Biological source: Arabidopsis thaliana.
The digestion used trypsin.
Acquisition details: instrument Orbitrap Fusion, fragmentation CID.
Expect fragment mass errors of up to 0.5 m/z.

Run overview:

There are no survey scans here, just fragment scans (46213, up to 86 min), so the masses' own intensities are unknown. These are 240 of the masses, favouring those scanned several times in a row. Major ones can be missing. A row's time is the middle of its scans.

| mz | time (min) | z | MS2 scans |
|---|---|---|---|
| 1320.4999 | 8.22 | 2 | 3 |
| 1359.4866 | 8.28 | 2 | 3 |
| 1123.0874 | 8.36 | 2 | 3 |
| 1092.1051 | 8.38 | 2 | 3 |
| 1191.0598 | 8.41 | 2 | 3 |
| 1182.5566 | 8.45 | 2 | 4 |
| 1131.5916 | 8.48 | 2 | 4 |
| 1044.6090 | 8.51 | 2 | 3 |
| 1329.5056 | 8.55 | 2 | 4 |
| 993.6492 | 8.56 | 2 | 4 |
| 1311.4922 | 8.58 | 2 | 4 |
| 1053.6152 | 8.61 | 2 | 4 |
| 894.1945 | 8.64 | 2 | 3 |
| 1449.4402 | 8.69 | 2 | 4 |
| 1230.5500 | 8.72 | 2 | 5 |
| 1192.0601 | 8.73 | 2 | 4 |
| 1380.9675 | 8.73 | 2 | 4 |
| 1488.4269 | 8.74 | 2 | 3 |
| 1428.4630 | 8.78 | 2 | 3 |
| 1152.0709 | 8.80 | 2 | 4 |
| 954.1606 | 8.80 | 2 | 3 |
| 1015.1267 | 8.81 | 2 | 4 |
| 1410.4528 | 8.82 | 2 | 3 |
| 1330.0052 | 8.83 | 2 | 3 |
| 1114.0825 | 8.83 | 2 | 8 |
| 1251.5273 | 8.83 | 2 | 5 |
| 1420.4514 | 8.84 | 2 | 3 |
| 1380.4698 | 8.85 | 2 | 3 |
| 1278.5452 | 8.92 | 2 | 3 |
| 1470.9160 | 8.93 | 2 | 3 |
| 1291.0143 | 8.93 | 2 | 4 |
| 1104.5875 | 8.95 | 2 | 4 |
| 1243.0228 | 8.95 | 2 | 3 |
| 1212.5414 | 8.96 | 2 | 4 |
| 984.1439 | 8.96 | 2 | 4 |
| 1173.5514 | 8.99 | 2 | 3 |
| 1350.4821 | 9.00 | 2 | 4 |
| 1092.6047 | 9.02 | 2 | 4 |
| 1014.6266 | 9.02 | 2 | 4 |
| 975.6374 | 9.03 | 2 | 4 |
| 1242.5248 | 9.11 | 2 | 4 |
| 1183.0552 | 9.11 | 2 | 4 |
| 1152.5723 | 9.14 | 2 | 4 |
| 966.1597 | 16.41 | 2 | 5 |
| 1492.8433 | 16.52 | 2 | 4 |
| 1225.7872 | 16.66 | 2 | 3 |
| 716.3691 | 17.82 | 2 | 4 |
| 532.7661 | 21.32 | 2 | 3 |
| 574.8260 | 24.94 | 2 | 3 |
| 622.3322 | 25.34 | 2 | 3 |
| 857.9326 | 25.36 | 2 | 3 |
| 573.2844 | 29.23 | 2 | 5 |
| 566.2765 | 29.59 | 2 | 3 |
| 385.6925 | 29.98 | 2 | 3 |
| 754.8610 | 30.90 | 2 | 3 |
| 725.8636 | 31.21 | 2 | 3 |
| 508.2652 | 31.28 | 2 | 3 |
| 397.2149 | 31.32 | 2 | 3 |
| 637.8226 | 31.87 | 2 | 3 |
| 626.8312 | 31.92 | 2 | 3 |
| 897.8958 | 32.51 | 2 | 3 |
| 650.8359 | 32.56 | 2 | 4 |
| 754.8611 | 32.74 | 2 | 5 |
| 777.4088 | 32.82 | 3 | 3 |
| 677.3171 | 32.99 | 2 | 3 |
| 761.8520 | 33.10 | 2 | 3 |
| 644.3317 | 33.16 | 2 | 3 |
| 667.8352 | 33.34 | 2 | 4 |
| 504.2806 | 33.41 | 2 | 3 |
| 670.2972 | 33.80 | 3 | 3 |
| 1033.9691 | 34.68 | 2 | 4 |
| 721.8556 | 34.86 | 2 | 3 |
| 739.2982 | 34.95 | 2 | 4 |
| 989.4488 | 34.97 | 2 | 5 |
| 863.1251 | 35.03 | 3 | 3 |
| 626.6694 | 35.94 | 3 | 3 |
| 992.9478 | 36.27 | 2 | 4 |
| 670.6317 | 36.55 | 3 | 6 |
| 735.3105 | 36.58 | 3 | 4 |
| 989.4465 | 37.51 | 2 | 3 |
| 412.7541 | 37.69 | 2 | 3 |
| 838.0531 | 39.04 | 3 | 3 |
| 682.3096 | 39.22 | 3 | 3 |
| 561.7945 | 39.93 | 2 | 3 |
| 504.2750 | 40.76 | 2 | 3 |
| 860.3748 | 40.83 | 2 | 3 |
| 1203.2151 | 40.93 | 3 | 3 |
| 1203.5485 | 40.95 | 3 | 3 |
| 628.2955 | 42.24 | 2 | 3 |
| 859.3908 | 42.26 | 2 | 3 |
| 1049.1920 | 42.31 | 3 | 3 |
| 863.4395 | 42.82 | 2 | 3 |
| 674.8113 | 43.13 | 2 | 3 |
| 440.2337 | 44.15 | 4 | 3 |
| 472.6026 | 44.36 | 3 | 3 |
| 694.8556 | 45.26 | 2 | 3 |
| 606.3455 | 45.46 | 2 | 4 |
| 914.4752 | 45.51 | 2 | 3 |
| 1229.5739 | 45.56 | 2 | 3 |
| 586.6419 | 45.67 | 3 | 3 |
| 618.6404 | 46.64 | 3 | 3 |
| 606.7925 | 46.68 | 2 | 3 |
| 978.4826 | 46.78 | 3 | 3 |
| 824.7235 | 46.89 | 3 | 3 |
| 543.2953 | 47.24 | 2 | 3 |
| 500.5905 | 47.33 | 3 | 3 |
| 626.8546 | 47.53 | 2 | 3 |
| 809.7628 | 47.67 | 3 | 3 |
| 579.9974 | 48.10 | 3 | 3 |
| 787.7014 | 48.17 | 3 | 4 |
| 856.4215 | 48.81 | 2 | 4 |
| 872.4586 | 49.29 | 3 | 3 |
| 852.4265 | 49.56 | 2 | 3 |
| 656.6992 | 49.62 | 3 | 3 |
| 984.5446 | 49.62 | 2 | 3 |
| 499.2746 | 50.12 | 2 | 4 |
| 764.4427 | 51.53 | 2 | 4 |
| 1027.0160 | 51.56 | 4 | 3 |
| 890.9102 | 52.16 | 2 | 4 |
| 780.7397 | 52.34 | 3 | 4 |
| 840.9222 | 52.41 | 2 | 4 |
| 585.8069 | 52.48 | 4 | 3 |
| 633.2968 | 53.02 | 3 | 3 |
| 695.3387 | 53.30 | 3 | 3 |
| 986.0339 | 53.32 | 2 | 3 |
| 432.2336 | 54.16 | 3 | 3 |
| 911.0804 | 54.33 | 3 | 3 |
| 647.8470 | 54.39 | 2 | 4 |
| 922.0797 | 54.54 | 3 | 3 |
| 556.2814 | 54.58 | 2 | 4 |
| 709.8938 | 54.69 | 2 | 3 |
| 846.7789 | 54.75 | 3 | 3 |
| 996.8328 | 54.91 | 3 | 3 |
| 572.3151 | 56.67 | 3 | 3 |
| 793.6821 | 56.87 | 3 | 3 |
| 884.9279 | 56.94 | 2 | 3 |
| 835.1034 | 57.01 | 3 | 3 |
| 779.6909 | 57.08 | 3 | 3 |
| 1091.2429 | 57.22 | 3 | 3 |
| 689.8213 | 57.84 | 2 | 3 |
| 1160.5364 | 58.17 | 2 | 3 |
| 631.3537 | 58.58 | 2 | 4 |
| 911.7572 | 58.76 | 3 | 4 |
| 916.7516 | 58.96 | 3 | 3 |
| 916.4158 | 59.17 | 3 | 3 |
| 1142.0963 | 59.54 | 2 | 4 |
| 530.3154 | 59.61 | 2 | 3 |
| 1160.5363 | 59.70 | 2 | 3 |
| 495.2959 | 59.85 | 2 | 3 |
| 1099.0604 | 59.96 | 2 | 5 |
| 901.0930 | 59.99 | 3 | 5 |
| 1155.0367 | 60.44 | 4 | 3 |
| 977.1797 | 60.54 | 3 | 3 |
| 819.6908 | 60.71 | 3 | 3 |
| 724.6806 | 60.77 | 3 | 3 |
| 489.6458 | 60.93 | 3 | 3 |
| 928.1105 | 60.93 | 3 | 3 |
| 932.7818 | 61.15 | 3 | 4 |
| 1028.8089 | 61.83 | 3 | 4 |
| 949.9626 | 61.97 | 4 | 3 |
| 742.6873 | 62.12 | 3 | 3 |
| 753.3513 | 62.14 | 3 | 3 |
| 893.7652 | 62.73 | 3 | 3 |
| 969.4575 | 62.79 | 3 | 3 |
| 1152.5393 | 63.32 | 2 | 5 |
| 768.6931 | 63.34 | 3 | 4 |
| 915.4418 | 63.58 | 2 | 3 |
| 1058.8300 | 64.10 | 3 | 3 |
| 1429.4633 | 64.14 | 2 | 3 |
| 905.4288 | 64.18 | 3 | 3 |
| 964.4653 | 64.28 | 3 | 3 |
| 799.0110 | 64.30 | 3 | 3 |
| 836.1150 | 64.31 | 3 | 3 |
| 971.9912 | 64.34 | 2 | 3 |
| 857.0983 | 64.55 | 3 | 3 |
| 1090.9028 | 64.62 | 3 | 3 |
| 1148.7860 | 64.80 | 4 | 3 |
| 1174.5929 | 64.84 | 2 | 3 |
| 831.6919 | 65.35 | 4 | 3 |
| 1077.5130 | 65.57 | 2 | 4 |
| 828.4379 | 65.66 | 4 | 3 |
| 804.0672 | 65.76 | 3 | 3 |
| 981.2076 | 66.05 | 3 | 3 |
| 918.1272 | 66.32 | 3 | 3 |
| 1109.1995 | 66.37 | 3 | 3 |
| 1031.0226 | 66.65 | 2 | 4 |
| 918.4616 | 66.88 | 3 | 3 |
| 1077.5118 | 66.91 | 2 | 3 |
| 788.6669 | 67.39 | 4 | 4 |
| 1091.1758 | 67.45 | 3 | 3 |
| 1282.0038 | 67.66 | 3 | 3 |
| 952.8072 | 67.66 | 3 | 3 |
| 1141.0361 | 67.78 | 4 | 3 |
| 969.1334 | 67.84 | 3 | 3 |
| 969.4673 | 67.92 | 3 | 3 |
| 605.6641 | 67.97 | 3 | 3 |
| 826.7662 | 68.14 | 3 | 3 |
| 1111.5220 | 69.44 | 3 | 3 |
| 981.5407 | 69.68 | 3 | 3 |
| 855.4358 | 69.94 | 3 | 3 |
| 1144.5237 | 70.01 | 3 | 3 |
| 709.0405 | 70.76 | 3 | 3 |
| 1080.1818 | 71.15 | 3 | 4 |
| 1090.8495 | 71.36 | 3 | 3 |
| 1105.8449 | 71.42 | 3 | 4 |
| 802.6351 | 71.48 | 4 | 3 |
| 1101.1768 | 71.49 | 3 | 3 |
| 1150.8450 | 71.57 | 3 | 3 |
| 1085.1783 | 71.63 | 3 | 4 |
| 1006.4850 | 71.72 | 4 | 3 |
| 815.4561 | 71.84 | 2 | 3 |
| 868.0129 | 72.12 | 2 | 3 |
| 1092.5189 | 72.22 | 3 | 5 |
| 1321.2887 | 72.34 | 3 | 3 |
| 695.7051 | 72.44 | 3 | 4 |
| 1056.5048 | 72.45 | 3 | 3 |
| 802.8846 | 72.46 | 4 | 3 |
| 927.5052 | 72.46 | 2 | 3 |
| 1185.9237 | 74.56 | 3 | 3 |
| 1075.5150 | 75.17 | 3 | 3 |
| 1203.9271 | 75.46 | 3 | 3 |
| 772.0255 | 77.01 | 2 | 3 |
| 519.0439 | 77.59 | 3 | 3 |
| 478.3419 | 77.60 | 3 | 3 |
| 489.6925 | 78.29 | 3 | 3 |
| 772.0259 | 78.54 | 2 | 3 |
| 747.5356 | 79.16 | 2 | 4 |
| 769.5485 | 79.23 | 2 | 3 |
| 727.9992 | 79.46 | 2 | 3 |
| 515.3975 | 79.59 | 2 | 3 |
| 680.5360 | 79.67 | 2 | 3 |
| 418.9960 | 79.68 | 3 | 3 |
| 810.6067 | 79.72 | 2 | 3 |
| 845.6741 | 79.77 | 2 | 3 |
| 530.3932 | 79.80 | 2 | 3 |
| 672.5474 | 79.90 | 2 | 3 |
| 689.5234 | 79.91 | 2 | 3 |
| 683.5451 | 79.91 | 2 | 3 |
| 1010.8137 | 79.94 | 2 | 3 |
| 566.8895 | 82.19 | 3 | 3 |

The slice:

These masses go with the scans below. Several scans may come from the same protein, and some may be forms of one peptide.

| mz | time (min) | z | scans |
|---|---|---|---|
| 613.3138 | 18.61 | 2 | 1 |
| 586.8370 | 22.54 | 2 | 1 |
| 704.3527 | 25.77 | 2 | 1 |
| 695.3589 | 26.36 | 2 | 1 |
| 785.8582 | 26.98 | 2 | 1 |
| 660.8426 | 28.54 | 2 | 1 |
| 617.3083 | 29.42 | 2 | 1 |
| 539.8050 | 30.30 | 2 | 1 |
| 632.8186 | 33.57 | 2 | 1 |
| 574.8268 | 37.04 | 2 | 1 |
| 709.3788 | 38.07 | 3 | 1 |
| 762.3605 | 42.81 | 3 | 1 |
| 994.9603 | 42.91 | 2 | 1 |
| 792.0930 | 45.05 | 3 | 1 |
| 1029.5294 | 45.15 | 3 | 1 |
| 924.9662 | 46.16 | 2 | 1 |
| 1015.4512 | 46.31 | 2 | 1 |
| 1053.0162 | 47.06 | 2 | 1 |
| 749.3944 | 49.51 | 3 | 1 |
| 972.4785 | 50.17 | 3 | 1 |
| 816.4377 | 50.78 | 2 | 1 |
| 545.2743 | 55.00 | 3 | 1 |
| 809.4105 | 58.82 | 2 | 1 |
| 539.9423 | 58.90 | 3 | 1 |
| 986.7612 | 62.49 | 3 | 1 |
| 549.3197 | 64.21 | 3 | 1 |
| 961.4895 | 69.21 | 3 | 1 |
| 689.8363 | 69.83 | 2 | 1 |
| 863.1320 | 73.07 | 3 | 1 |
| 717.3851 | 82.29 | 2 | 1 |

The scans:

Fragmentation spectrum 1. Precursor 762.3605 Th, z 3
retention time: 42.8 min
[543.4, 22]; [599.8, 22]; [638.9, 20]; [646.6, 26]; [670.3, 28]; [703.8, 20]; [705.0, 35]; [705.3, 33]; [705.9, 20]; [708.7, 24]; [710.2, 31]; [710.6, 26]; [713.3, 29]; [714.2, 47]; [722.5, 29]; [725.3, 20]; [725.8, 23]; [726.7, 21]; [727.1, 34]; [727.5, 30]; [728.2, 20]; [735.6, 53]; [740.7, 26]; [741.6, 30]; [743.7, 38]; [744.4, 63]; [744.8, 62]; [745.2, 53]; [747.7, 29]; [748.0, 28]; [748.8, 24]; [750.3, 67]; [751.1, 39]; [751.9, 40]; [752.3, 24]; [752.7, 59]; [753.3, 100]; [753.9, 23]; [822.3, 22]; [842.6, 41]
Best match: VRYC(+57.02)DGSSFTGNVEAVNPANK
Probability: 55%
Runners-up: none close
Source protein: Pectin acetylesterase 7 (PAE7, Q940J8), if the peptide is right
Labelled peaks:
713.3 y7+
842.6 y8+
722.5 b13++
822.3 b15++

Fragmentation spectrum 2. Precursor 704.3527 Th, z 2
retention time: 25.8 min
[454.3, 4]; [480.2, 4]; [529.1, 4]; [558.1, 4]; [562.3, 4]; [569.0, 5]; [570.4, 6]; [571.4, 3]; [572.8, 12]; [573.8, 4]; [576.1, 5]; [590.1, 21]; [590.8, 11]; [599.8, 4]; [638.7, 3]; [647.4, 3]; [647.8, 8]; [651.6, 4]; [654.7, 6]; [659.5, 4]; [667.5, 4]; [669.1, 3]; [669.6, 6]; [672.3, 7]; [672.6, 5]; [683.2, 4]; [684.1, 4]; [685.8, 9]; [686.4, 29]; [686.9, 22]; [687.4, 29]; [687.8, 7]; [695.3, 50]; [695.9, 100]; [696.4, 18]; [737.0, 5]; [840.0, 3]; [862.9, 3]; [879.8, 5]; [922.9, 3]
Best match: QASELDKDVTSSK
Probability: 60%
Runners-up: none close
Source protein: Paired amphipathic helix protein Sin3-like 4 (SNL4, O04539), if the peptide is right
Labelled peaks:
529.1 b5+
695.3 prec-H2O++

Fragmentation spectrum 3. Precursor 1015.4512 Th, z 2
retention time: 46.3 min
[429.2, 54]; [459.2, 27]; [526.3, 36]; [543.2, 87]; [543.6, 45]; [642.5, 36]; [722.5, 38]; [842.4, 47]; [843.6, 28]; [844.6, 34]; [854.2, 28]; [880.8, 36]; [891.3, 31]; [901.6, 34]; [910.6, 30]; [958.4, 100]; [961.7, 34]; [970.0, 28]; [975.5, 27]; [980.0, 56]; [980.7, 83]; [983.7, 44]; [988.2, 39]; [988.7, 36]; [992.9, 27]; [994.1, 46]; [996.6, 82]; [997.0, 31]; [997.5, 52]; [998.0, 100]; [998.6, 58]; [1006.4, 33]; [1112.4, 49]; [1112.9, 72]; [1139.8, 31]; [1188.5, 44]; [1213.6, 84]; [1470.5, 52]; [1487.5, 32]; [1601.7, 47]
Best match: YC(+57.02)DGSSFTGNVEAVNPANK
Probability: 90%
Runners-up: none close
Source protein: Pectin acetylesterase 7 (PAE7, Q940J8)
Labelled peaks:
429.2 y4+
543.2 y5+
642.5 y6+
842.4 y8+
1112.4 y11+
1213.6 y12+
854.2 y17++
975.5 b9+
1188.5 b11+
1487.5 b14+
1601.7 b15+
1006.4 prec-H2O++

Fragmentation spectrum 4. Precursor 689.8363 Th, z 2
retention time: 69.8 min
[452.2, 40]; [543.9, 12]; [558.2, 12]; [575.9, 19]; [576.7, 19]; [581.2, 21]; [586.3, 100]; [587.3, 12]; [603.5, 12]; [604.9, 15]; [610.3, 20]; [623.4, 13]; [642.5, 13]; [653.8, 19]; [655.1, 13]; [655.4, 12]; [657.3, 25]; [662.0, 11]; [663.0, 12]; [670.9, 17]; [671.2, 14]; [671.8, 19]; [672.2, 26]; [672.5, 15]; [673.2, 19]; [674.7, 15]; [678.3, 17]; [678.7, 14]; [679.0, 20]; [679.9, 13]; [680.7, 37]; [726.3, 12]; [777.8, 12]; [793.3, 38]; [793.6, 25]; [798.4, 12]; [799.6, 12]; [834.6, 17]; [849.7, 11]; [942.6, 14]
Best match: (-17.03)-QDPYVVLEYGGR
Probability: 90%
Runners-up: none close
Source protein: Uncharacterized protein AT4g34150 (At4g34150, O49490)
Labelled peaks:
452.2 y4+
581.2 y5+
793.3 y7+
586.3 b5+
798.4 b7+
558.2 a5+
680.7 prec-H2O++
587.3 b5+ isotope

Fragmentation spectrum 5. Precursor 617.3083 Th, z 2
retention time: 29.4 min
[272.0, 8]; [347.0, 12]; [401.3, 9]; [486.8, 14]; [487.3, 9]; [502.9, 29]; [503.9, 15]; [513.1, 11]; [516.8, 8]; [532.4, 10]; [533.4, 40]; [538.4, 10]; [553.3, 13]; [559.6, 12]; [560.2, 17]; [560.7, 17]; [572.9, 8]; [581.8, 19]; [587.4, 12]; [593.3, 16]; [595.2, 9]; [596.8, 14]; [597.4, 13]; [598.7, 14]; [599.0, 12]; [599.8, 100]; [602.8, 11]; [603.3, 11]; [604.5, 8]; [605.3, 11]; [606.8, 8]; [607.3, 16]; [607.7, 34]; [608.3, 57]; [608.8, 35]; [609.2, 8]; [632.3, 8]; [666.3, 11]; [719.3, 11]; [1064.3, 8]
Best match: VADDNSVSVTAR
Probability: 99%
Runners-up: none close
Source protein: Alpha-amylase 3, chloroplastic (AMY3, Q94A41)
Labelled peaks:
347.0 y3+
533.4 y5+
632.3 y6+
719.3 y7+
532.4 y10++
401.3 b4+
487.3 a5+
608.3 prec-H2O++

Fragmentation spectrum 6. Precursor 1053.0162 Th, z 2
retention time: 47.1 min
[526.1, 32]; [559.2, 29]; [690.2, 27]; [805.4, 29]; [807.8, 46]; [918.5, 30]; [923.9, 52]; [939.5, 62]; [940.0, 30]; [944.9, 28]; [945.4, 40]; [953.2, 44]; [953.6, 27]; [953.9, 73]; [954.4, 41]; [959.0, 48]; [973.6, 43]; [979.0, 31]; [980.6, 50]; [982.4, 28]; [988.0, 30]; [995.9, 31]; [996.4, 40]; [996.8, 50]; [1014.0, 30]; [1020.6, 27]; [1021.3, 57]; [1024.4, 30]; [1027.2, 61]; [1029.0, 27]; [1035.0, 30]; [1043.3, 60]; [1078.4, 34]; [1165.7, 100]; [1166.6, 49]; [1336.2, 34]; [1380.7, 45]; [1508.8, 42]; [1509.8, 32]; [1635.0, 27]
Best match: AKPNDAETLSSSVDMSLSPR
Probability: 90%
Runners-up: none close
Source protein: Bifunctional aspartate aminotransferase and glutamate/aspartate-prephenate aminotransferase (PAT, Q9SIE1)
Labelled peaks:
559.2 y5+
690.2 y6+
805.4 y7+
1078.4 y10+
1165.7 y11+
1508.8 y14+
953.2 y18++
526.1 b5+
940.0 b9+
1027.2 b10+
1166.6 y11+ isotope
1509.8 y14+ isotope

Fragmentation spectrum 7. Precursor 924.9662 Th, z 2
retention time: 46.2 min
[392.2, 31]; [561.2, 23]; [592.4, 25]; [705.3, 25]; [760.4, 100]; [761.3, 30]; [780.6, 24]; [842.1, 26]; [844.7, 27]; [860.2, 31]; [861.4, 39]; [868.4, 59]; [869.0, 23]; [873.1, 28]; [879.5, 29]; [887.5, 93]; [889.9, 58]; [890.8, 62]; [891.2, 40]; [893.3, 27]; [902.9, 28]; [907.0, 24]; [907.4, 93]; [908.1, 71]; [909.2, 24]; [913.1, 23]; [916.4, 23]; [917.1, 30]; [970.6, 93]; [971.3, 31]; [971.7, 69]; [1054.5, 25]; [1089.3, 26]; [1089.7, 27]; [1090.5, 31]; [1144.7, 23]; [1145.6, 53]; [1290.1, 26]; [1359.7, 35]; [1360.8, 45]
Best match: DSSSIAGSSSPIPATVSTGK
Probability: 90%
Runners-up: none close
Source protein: TOM1-like protein 6 (TOL6, O80910)
Labelled peaks:
392.2 y4+
592.4 y6+
760.4 y8+
970.6 y10+
1144.7 y12+
1359.7 y15+
780.6 y17++
561.2 b6+
705.3 b8+
861.4 b10-H2O+
761.3 y8+ isotope

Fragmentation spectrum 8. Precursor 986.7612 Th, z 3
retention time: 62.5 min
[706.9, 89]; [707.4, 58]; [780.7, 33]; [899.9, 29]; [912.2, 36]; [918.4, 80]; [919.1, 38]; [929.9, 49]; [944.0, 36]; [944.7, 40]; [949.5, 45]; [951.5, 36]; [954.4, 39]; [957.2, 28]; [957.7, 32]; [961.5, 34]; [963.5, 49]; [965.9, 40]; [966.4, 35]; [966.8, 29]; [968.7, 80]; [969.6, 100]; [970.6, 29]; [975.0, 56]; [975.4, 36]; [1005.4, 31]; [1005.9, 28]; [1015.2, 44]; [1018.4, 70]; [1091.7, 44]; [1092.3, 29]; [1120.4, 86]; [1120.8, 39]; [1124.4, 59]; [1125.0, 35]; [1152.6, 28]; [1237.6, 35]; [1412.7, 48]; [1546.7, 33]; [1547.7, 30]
Best match: FSQAYDNHGSYEFPYFSPAMDETVR
Probability: 90%
Runners-up: none close
Source protein: GBF-interacting protein 1 N-terminal domain-containing protein (At3g13990, A0A654F6Z5)
Labelled peaks:
918.4 y8+
1005.4 y9+
1152.6 y10+
1412.7 y12+
706.9 y12++
780.7 y13++
1124.4 y19++
963.5 b8+
1546.7 b13+
1547.7 b13+ isotope

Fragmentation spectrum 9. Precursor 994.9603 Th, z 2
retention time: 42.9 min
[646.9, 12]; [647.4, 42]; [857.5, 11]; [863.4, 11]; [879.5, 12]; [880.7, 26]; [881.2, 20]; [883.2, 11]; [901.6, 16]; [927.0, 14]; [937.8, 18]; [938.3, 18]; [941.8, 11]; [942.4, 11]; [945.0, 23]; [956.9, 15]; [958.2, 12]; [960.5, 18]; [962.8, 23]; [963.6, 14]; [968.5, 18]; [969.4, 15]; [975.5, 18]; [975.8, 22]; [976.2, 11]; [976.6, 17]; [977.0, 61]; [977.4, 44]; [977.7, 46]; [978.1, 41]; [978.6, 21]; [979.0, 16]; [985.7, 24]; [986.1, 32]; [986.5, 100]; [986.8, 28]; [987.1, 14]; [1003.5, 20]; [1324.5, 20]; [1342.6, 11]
Best match: unidentified

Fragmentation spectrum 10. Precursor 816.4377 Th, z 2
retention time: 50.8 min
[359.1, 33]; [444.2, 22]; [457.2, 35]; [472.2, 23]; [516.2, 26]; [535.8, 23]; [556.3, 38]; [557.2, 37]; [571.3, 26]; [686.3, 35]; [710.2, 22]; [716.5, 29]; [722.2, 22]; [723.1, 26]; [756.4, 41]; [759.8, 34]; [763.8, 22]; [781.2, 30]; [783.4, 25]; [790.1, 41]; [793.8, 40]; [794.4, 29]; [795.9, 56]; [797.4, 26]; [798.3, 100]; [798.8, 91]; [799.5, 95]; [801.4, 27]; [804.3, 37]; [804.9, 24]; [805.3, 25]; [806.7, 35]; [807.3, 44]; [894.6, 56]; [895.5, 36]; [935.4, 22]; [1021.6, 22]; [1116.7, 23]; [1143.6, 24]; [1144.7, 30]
Best match: LEDMNLAEEAKLKK
Probability: 30%
Runners-up: none close
Source protein: Inactive protein RESTRICTED TEV MOVEMENT 2 (RTM2, D9UBX6), if the peptide is right
Labelled peaks:
516.2 y4+
1143.6 y10+
759.8 y13++
1116.7 b10+
716.5 y6+ or b6+
807.3 prec-H2O++

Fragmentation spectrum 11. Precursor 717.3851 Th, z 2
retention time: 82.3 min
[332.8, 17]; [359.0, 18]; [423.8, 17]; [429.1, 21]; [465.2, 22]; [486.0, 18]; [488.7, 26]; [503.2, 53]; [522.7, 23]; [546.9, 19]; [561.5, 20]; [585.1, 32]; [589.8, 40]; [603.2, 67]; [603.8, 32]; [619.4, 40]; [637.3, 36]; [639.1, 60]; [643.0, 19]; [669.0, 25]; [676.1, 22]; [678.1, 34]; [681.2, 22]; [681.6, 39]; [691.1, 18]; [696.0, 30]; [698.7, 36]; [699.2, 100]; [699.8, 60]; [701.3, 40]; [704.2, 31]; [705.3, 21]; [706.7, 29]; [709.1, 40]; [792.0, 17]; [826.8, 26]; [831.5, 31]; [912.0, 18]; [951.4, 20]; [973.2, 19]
Best match: not identified

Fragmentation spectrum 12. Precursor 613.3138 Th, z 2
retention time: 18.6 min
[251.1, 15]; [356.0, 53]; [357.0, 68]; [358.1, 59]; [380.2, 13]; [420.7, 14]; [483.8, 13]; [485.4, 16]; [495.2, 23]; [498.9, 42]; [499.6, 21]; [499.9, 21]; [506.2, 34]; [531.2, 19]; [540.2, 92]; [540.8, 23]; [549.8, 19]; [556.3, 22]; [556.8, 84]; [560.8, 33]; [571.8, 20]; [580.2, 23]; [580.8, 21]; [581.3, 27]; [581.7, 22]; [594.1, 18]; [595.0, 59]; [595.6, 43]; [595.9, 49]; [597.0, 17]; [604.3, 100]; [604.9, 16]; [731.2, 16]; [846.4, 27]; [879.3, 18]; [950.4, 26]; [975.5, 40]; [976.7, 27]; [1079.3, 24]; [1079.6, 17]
Best match: IHEDREVAEK
Probability: 99%
Runners-up: none close
Source protein: Bifunctional riboflavin kinase/FMN phosphatase (FHY, Q84MD8)
Labelled peaks:
846.4 y7+
975.5 y8+
556.8 y9++
251.1 b2+
380.2 b3+
495.2 b4+
879.3 b7+
950.4 b8+
540.2 b9++
604.3 prec-H2O++
976.7 y8+ isotope

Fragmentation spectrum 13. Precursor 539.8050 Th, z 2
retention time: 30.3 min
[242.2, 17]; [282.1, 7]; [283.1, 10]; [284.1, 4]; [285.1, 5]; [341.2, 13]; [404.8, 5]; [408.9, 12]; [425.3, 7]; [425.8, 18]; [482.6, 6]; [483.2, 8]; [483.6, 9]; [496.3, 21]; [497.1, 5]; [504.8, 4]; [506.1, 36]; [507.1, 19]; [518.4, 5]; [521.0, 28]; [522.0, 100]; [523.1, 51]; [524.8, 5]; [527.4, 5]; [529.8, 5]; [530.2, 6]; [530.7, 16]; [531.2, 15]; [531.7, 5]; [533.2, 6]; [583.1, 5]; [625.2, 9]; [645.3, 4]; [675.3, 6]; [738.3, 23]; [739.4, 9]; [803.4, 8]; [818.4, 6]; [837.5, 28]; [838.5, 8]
Best match: IQVLEPHSR
Probability: 99%
Runners-up: none close
Source protein: FG-GAP repeat-containing protein (NERD1, F4J381)
Labelled peaks:
496.3 y4+
625.2 y5+
738.3 y6+
837.5 y7+
242.2 b2+
341.2 b3+
530.7 prec-H2O++
497.1 y4+ isotope
739.4 y6+ isotope
838.5 y7+ isotope

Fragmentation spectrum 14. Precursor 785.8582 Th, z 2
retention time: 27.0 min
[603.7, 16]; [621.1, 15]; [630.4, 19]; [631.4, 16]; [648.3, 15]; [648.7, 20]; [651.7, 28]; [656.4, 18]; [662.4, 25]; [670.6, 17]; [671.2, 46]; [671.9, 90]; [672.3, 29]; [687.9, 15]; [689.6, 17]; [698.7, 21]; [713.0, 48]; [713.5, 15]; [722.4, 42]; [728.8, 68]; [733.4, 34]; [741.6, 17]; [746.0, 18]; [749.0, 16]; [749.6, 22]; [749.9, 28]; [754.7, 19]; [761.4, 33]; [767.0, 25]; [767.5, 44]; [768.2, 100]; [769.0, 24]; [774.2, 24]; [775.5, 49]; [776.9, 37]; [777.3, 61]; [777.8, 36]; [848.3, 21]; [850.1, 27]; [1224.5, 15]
Best match: NC(+57.02)GDYLHHQVAEK
Probability: 99%
Runners-up: none close
Source protein: TOM1-like protein 6 (TOL6, O80910)
Labelled peaks:
848.3 y7+
728.8 y12++
1224.5 b10+
713.0 b12++
776.9 prec-H2O++

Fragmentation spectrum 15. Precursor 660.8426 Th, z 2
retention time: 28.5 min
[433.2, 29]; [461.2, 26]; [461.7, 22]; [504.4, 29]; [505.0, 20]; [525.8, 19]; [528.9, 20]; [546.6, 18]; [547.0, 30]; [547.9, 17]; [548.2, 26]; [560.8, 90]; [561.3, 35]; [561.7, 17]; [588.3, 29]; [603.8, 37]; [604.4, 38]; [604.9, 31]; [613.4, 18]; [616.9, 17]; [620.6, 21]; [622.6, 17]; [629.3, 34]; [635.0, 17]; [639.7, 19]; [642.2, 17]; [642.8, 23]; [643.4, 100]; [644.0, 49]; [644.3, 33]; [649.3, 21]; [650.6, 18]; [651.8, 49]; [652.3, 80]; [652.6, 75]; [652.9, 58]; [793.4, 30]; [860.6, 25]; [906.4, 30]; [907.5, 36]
Best match: LSLTNDTDKASR
Probability: 99%
Runners-up: none close
Source protein: Chaperone protein ClpB3, chloroplastic (CLPB3, Q9LF37)
Labelled peaks:
461.2 y4+
906.4 y8+
504.4 y9++
560.8 y10++
604.4 y11++
652.3 prec-H2O++

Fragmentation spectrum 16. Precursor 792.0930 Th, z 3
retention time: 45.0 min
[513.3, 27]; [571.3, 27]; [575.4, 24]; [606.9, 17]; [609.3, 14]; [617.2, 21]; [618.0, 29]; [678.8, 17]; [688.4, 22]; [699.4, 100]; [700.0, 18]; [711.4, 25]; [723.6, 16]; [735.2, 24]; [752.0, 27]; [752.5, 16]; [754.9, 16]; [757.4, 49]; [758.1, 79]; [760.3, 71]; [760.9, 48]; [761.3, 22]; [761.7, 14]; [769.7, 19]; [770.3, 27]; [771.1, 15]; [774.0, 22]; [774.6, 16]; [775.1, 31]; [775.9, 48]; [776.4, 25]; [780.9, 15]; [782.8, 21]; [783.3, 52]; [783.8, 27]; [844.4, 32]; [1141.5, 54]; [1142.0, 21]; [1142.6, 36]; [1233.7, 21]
Best match: KLKEENGLSYAPDQILVSNGAK
Probability: 60%
Runners-up: none close
Source protein: Bifunctional aspartate aminotransferase and glutamate/aspartate-prephenate aminotransferase (PAT, Q9SIE1), if the peptide is right
Labelled peaks:
575.4 y6+
1141.5 y11+
571.3 y11++
606.9 y12++
1233.7 b11+
617.2 b11++
723.6 b13++
688.4 y7+ or y13++

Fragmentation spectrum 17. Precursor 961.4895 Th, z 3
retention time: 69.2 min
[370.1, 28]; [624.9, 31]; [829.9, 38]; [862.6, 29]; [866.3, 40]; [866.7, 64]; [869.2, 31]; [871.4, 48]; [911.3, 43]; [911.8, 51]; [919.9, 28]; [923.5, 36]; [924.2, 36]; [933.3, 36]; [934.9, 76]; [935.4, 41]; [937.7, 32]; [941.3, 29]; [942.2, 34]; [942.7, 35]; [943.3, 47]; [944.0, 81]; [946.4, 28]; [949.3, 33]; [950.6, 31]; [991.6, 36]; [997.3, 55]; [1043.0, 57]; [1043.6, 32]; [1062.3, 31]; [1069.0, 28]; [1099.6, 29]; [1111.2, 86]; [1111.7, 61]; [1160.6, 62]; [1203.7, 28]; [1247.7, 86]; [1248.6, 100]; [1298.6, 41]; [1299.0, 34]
Best match: TSSDTAVVETAQSDDVIFKEIFPVQR
Probability: 60%
Runners-up: none close
Source protein: Alpha-amylase 3, chloroplastic (AMY3, Q94A41), if the peptide is right
Labelled peaks:
911.3 y15++
946.4 y16++
997.3 y17++
1111.2 y19++
1160.6 y20++
991.6 b10+

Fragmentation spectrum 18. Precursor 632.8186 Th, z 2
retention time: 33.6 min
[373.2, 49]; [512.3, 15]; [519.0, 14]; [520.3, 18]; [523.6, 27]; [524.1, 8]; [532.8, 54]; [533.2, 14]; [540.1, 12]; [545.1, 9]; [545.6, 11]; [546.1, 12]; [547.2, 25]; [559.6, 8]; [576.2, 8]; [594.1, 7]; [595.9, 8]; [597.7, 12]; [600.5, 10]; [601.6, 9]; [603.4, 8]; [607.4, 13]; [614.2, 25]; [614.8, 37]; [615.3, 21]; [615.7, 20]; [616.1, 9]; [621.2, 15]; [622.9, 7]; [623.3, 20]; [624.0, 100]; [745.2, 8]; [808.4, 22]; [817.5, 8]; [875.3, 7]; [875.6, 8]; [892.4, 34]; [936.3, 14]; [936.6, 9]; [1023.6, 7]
Best match: SLQQSNSFPTR
Probability: 99%
Runners-up: none close
Source protein: TOM1-like protein 6 (TOL6, O80910)
Labelled peaks:
373.2 y3+
520.3 y4+
607.4 y5+
808.4 y7+
936.3 y8+
532.8 y9++
745.2 b7+
892.4 b8+
875.3 b8-NH3+
624.0 prec-H2O++

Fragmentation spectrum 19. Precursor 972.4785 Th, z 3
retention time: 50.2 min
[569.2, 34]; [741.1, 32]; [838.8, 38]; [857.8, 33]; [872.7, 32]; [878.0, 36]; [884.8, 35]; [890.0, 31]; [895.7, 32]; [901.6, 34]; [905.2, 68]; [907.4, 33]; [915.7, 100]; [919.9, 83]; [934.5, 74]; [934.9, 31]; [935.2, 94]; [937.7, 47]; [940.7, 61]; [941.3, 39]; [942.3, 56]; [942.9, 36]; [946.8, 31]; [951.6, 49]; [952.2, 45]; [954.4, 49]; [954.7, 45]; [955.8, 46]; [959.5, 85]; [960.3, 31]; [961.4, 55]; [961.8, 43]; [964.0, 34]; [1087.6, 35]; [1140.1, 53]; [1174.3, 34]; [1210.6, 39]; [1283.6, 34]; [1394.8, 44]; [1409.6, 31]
Best match: HNKPANSSNGSQNLSGSQTQQSMIGGRK at M+2
Probability: 35%
Runners-up: none close
Source protein: TOM1-like protein 6 (TOL6, O80910), if the peptide is right
Labelled peaks:
954.4 y18++
905.2 b18++
955.8 b19++

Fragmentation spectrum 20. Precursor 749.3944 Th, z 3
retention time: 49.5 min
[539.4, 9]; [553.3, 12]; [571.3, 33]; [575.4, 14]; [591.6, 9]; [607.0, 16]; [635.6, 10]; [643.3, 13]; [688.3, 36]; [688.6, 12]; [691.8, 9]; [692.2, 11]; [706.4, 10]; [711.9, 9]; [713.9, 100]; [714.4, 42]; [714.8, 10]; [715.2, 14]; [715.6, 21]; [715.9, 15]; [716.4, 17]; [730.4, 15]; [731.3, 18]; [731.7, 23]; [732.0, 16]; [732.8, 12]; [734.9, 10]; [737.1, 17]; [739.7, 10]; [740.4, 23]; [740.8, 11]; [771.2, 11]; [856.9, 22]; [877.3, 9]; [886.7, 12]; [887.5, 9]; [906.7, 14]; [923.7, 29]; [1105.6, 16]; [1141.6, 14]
Best match: LKEENGLSYAPDQILVSNGAK
Probability: 90%
Runners-up: none close
Source protein: Bifunctional aspartate aminotransferase and glutamate/aspartate-prephenate aminotransferase (PAT, Q9SIE1)
Labelled peaks:
575.4 y6+
1141.6 y11+
571.3 y11++
607.0 y12++
732.0 y14++
711.9 y20+++
1105.6 b10+
553.3 b10++
714.4 b13-H2O++
688.3 y7+ or y13++

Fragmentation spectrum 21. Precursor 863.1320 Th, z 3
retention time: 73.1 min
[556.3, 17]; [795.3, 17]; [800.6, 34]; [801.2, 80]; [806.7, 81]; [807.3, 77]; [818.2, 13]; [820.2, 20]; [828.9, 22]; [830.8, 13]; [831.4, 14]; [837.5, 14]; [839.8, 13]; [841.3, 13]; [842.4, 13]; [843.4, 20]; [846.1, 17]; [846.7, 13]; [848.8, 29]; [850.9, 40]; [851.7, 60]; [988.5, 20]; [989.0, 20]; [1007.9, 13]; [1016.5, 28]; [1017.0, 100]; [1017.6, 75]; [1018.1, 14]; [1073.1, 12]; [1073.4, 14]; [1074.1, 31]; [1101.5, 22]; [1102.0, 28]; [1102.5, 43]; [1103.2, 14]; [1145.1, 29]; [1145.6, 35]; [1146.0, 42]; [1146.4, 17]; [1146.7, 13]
Best match: AVQSGLGTAAVIVMDKSTDVVDAIAR
Probability: 60%
Runners-up: none close
Source protein: NADH dehydrogenase [ubiquinone] flavoprotein 1, mitochondrial (At5g08530, Q9FNN5), if the peptide is right
Labelled peaks:
988.5 y19++
1017.0 y20++
1073.4 y21++
1102.0 y22++
1145.1 y23++
839.8 y25+++
556.3 b6+

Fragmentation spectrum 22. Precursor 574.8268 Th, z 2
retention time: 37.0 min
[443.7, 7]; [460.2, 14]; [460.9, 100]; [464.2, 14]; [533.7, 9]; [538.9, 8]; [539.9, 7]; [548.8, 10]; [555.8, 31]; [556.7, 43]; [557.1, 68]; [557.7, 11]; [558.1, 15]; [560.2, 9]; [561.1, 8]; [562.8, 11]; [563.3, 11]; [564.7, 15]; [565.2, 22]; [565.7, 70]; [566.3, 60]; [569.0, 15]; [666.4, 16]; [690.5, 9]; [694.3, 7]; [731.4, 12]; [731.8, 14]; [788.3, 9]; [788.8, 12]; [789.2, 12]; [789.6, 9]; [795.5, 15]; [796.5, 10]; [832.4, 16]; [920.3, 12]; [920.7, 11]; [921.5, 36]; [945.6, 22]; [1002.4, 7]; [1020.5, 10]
Best match: REAYAAGLLGK
Probability: 90%
Runners-up: none close
Source protein: NADH dehydrogenase [ubiquinone] flavoprotein 1, mitochondrial (At5g08530, Q9FNN5)
Labelled peaks:
832.4 b8+
945.6 b9+
1002.4 b10+
565.7 prec-H2O++

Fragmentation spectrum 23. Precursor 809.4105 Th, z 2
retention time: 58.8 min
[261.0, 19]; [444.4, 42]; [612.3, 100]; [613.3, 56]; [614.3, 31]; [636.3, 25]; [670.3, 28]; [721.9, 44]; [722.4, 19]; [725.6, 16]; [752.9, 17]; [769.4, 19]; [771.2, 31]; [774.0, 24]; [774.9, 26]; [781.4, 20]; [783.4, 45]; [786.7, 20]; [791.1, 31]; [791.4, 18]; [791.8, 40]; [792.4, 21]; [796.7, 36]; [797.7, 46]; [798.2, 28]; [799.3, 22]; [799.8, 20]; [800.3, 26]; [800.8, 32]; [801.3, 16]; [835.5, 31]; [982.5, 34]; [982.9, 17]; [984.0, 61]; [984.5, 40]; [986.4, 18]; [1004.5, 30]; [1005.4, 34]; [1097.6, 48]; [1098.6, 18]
Best match: FMNKDFGFSGILGGK
Probability: 90%
Runners-up: none close
Source protein: Pectin acetylesterase 7 (PAE7, Q940J8)
Labelled peaks:
835.5 y9+
982.5 y10+
1097.6 y11+
636.3 b5+
783.4 b6+
261.0 b2-H2O+ or y3+
670.3 y13++ or b12-H2O++
800.8 prec-H2O++
1098.6 y11+ isotope

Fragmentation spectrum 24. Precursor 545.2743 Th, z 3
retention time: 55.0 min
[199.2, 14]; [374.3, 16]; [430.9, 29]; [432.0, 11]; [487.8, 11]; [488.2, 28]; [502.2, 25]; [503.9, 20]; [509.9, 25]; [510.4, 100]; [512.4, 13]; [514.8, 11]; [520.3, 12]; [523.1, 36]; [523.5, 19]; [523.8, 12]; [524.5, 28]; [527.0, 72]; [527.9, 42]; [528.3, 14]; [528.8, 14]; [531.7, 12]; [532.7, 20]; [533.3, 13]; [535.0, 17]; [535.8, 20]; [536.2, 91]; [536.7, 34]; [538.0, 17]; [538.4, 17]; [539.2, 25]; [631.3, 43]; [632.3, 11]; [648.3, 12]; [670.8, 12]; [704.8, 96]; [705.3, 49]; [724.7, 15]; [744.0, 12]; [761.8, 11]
Best match: FM(+15.99)NKDFGFSGILGGK
Probability: 90%
Runners-up: none close
Source protein: Pectin acetylesterase 7 (PAE7, Q940J8)
Labelled peaks:
374.3 y4+
631.3 y7+
670.8 y13++
744.0 y14++
502.2 b8++
520.3 b4-NH3+
632.3 y7+ isotope

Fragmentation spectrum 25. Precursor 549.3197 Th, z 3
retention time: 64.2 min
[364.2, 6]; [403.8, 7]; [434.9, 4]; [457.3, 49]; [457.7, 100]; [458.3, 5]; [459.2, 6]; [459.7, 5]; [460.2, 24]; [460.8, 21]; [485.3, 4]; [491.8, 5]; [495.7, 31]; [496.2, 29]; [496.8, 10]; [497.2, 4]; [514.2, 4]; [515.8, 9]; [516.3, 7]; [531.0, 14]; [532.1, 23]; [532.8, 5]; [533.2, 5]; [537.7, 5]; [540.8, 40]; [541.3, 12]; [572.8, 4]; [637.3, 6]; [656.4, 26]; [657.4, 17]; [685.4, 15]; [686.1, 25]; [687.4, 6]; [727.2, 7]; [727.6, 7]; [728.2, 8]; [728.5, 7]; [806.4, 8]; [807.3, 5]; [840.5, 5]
Best match: EFPELLSIKESLIK
Probability: 90%
Runners-up: none close
Source protein: Trifunctional UDP-glucose 4,6-dehydratase/UDP-4-keto-6-deoxy-D-glucose 3,5-epimerase/UDP-4-keto-L-rhamnose-reductase RHM1 (RHM1, Q9SYM5)
Labelled peaks:
460.2 y4+
459.2 y8++
515.8 y9++
457.7 y12+++
485.3 b4-H2O+

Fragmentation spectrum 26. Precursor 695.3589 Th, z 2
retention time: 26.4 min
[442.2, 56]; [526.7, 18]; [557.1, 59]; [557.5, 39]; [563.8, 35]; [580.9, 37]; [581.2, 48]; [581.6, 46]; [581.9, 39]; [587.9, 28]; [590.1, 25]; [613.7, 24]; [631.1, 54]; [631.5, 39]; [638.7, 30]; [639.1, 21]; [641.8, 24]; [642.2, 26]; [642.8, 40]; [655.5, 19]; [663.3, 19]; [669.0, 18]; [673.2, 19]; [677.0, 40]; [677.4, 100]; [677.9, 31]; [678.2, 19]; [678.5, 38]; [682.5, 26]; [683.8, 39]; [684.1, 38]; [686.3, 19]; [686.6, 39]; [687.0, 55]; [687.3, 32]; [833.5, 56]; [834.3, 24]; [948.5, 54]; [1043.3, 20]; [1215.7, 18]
Best match: RVADDNSVSVTAR
Probability: 90%
Runners-up: none close
Source protein: Alpha-amylase 3, chloroplastic (AMY3, Q94A41)
Labelled peaks:
833.5 y8+
948.5 y9+
442.2 b4+
557.1 b5+
1215.7 b12+
686.6 prec-H2O++
834.3 y8+ isotope

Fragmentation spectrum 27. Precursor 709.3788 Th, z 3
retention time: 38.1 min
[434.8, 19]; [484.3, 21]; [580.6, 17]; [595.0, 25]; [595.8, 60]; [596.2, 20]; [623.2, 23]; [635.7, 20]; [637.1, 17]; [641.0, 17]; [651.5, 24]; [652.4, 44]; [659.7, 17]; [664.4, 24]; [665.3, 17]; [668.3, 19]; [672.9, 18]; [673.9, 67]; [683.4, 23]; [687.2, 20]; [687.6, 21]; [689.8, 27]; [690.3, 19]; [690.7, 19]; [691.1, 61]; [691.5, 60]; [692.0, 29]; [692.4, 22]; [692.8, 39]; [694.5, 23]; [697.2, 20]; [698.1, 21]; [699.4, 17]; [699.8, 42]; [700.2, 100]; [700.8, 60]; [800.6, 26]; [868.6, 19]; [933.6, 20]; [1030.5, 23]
Best match: RPADNSINVETEAVKLQNK
Probability: 90%
Runners-up: none close
Source protein: GBF-interacting protein 1 N-terminal domain-containing protein (At3g13990, A0A654F6Z5)
Labelled peaks:
800.6 y7+
1030.5 y9+
580.6 y10++
687.2 y12++
868.6 b8+
434.8 b8++
699.8 b13++
933.6 b17++
484.3 b9++ or y4-H2O+

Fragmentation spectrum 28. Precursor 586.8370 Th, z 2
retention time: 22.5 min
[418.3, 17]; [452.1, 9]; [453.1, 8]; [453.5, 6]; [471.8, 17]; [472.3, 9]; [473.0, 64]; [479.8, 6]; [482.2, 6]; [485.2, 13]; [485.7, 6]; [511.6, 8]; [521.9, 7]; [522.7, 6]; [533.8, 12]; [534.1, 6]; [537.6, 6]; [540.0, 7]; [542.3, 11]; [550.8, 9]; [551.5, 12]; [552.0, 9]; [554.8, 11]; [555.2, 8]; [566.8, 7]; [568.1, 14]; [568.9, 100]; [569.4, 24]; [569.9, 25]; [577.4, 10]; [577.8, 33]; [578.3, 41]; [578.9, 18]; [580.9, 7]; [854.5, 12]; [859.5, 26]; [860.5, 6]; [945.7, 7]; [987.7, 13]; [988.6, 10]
Best match: GKQNEVVVATK
Probability: 90%
Runners-up: none close
Source protein: Pyridoxal reductase, chloroplastic (PLR1, Q56Y42)
Labelled peaks:
418.3 y4+
859.5 y8+
987.7 y9+
854.5 b8+
578.3 prec-H2O++
860.5 y8+ isotope
988.6 y9+ isotope

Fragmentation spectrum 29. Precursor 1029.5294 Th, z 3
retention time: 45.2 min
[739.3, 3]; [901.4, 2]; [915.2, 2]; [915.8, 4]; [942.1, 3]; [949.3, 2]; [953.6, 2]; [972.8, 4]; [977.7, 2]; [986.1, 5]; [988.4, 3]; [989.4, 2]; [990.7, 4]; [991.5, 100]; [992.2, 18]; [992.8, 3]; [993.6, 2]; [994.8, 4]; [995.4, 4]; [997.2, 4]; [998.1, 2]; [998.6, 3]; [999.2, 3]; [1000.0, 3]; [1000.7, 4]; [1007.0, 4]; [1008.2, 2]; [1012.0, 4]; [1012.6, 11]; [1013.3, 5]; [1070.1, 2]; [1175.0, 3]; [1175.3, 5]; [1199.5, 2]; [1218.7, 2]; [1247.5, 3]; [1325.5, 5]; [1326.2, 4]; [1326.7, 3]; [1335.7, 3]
Best match: HDAIASGSPLPVQASGSPLSVQASKPADSSPK
Probability: 60%
Runners-up: none close
Source protein: TOM1-like protein 6 (TOL6, O80910), if the peptide is right
Labelled peaks:
739.3 b8+
949.3 b10+

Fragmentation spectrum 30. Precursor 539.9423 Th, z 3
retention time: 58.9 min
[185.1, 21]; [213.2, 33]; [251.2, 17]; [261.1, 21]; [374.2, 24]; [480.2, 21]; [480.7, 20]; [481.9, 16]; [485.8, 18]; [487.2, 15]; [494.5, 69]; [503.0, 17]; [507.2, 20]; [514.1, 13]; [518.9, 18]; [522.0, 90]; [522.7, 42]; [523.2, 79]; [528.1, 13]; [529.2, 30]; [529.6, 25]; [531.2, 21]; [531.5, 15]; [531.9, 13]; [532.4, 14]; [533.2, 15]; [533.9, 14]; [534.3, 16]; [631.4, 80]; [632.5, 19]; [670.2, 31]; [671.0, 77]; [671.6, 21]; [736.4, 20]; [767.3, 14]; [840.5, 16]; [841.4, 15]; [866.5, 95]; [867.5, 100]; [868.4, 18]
Compared with scan 24, the neutral mass is about 16.00 Da lighter. The peaks in common include scan 24's y4+ and y7+. Shifted by that mass, divided by the ion's charge: scan 24's b8++ to 494.5.
Best match: FMNKDFGFSGILGGK
Probability: 99%
Runners-up: none close
Source protein: Pectin acetylesterase 7 (PAE7, Q940J8)
Labelled peaks:
374.2 y4+
487.2 y5+
631.4 y7+
670.2 y13++
840.5 b7+
494.5 b8++
251.2 a2+
534.3 prec-H2O+++
632.5 y7+ isotope

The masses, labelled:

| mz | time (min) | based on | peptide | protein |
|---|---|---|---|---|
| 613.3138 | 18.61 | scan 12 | IHEDREVAEK | FHY |
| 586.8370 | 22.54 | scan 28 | GKQNEVVVATK | PLR1 |
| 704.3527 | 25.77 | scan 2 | QASELDKDVTSSK (uncertain) | SNL4, if the peptide is right |
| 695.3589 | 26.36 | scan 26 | RVADDNSVSVTAR | AMY3 |
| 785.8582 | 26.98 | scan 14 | NC(+57.02)GDYLHHQVAEK | TOL6 |
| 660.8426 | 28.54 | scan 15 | LSLTNDTDKASR | CLPB3 |
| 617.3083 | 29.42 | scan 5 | VADDNSVSVTAR | AMY3 |
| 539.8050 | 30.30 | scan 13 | IQVLEPHSR | NERD1 |
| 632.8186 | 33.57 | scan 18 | SLQQSNSFPTR | TOL6 |
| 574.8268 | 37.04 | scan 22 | REAYAAGLLGK | At5g08530 |
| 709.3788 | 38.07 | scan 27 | RPADNSINVETEAVKLQNK | GBF-interacting protein 1 N-terminal domain-containing protein (A0A654F6Z5) |
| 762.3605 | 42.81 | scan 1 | VRYC(+57.02)DGSSFTGNVEAVNPANK (uncertain) | PAE7, if the peptide is right |
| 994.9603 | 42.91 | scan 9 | unknown | - |
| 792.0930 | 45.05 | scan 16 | KLKEENGLSYAPDQILVSNGAK (uncertain) | PAT, if the peptide is right |
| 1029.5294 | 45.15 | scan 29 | HDAIASGSPLPVQASGSPLSVQASKPADSSPK (uncertain) | TOL6, if the peptide is right |
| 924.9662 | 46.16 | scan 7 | DSSSIAGSSSPIPATVSTGK | TOL6 |
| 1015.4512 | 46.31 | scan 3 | YC(+57.02)DGSSFTGNVEAVNPANK | PAE7 |
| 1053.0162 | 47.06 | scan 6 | AKPNDAETLSSSVDMSLSPR | PAT |
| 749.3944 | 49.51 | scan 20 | LKEENGLSYAPDQILVSNGAK | PAT |
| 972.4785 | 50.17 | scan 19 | HNKPANSSNGSQNLSGSQTQQSMIGGRK at M+2 (only a guess) | TOL6, if the peptide is right |
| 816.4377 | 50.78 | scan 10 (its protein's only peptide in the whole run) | LEDMNLAEEAKLKK (only a guess) | RTM2, if the peptide is right (rests on one peptide) |
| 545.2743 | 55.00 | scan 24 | FM(+15.99)NKDFGFSGILGGK | PAE7 |
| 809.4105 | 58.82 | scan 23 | FMNKDFGFSGILGGK | PAE7 |
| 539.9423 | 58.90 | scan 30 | FMNKDFGFSGILGGK | PAE7 |
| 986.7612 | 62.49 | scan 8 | FSQAYDNHGSYEFPYFSPAMDETVR | GBF-interacting protein 1 N-terminal domain-containing protein (A0A654F6Z5) |
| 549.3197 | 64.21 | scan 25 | EFPELLSIKESLIK | RHM1 |
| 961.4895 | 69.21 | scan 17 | TSSDTAVVETAQSDDVIFKEIFPVQR (uncertain) | AMY3, if the peptide is right |
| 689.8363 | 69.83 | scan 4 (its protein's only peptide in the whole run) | (-17.03)-QDPYVVLEYGGR | Uncharacterized protein AT4g34150 (O49490) (rests on one peptide) |
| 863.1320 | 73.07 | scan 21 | AVQSGLGTAAVIVMDKSTDVVDAIAR (uncertain) | At5g08530, if the peptide is right |
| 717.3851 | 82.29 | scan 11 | unknown | - |

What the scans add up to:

- Scans 3, 23, 24 and 30: 2 peptides of Pectin acetylesterase 7 (PAE7, Q940J8). These scans cover residues 89-103 and 120-138 of its 391 residues. Scan 1 may belong here too.
- Scans 5 and 26: 2 peptides of Alpha-amylase 3, chloroplastic (AMY3, Q94A41). These scans cover residues 271-283 of its 887 residues. Scan 17 may belong here too.
- Scans 6 and 20: 2 peptides of Bifunctional aspartate aminotransferase and glutamate/aspartate-prephenate aminotransferase (PAT, Q9SIE1). These scans cover residues 56-75 and 149-169 of its 475 residues. Scan 16 may belong here too.
- Scans 7, 14 and 18: 3 peptides of TOM1-like protein 6 (TOL6, O80910). These scans cover residues 74-86, 349-368 and 590-600 of its 671 residues. Scans 19 and 29 may belong here too.
- Scans 8 and 27: 2 peptides of GBF-interacting protein 1 N-terminal domain-containing protein (At3g13990, A0A654F6Z5). These scans cover residues 385-403 and 551-575 of its 848 residues.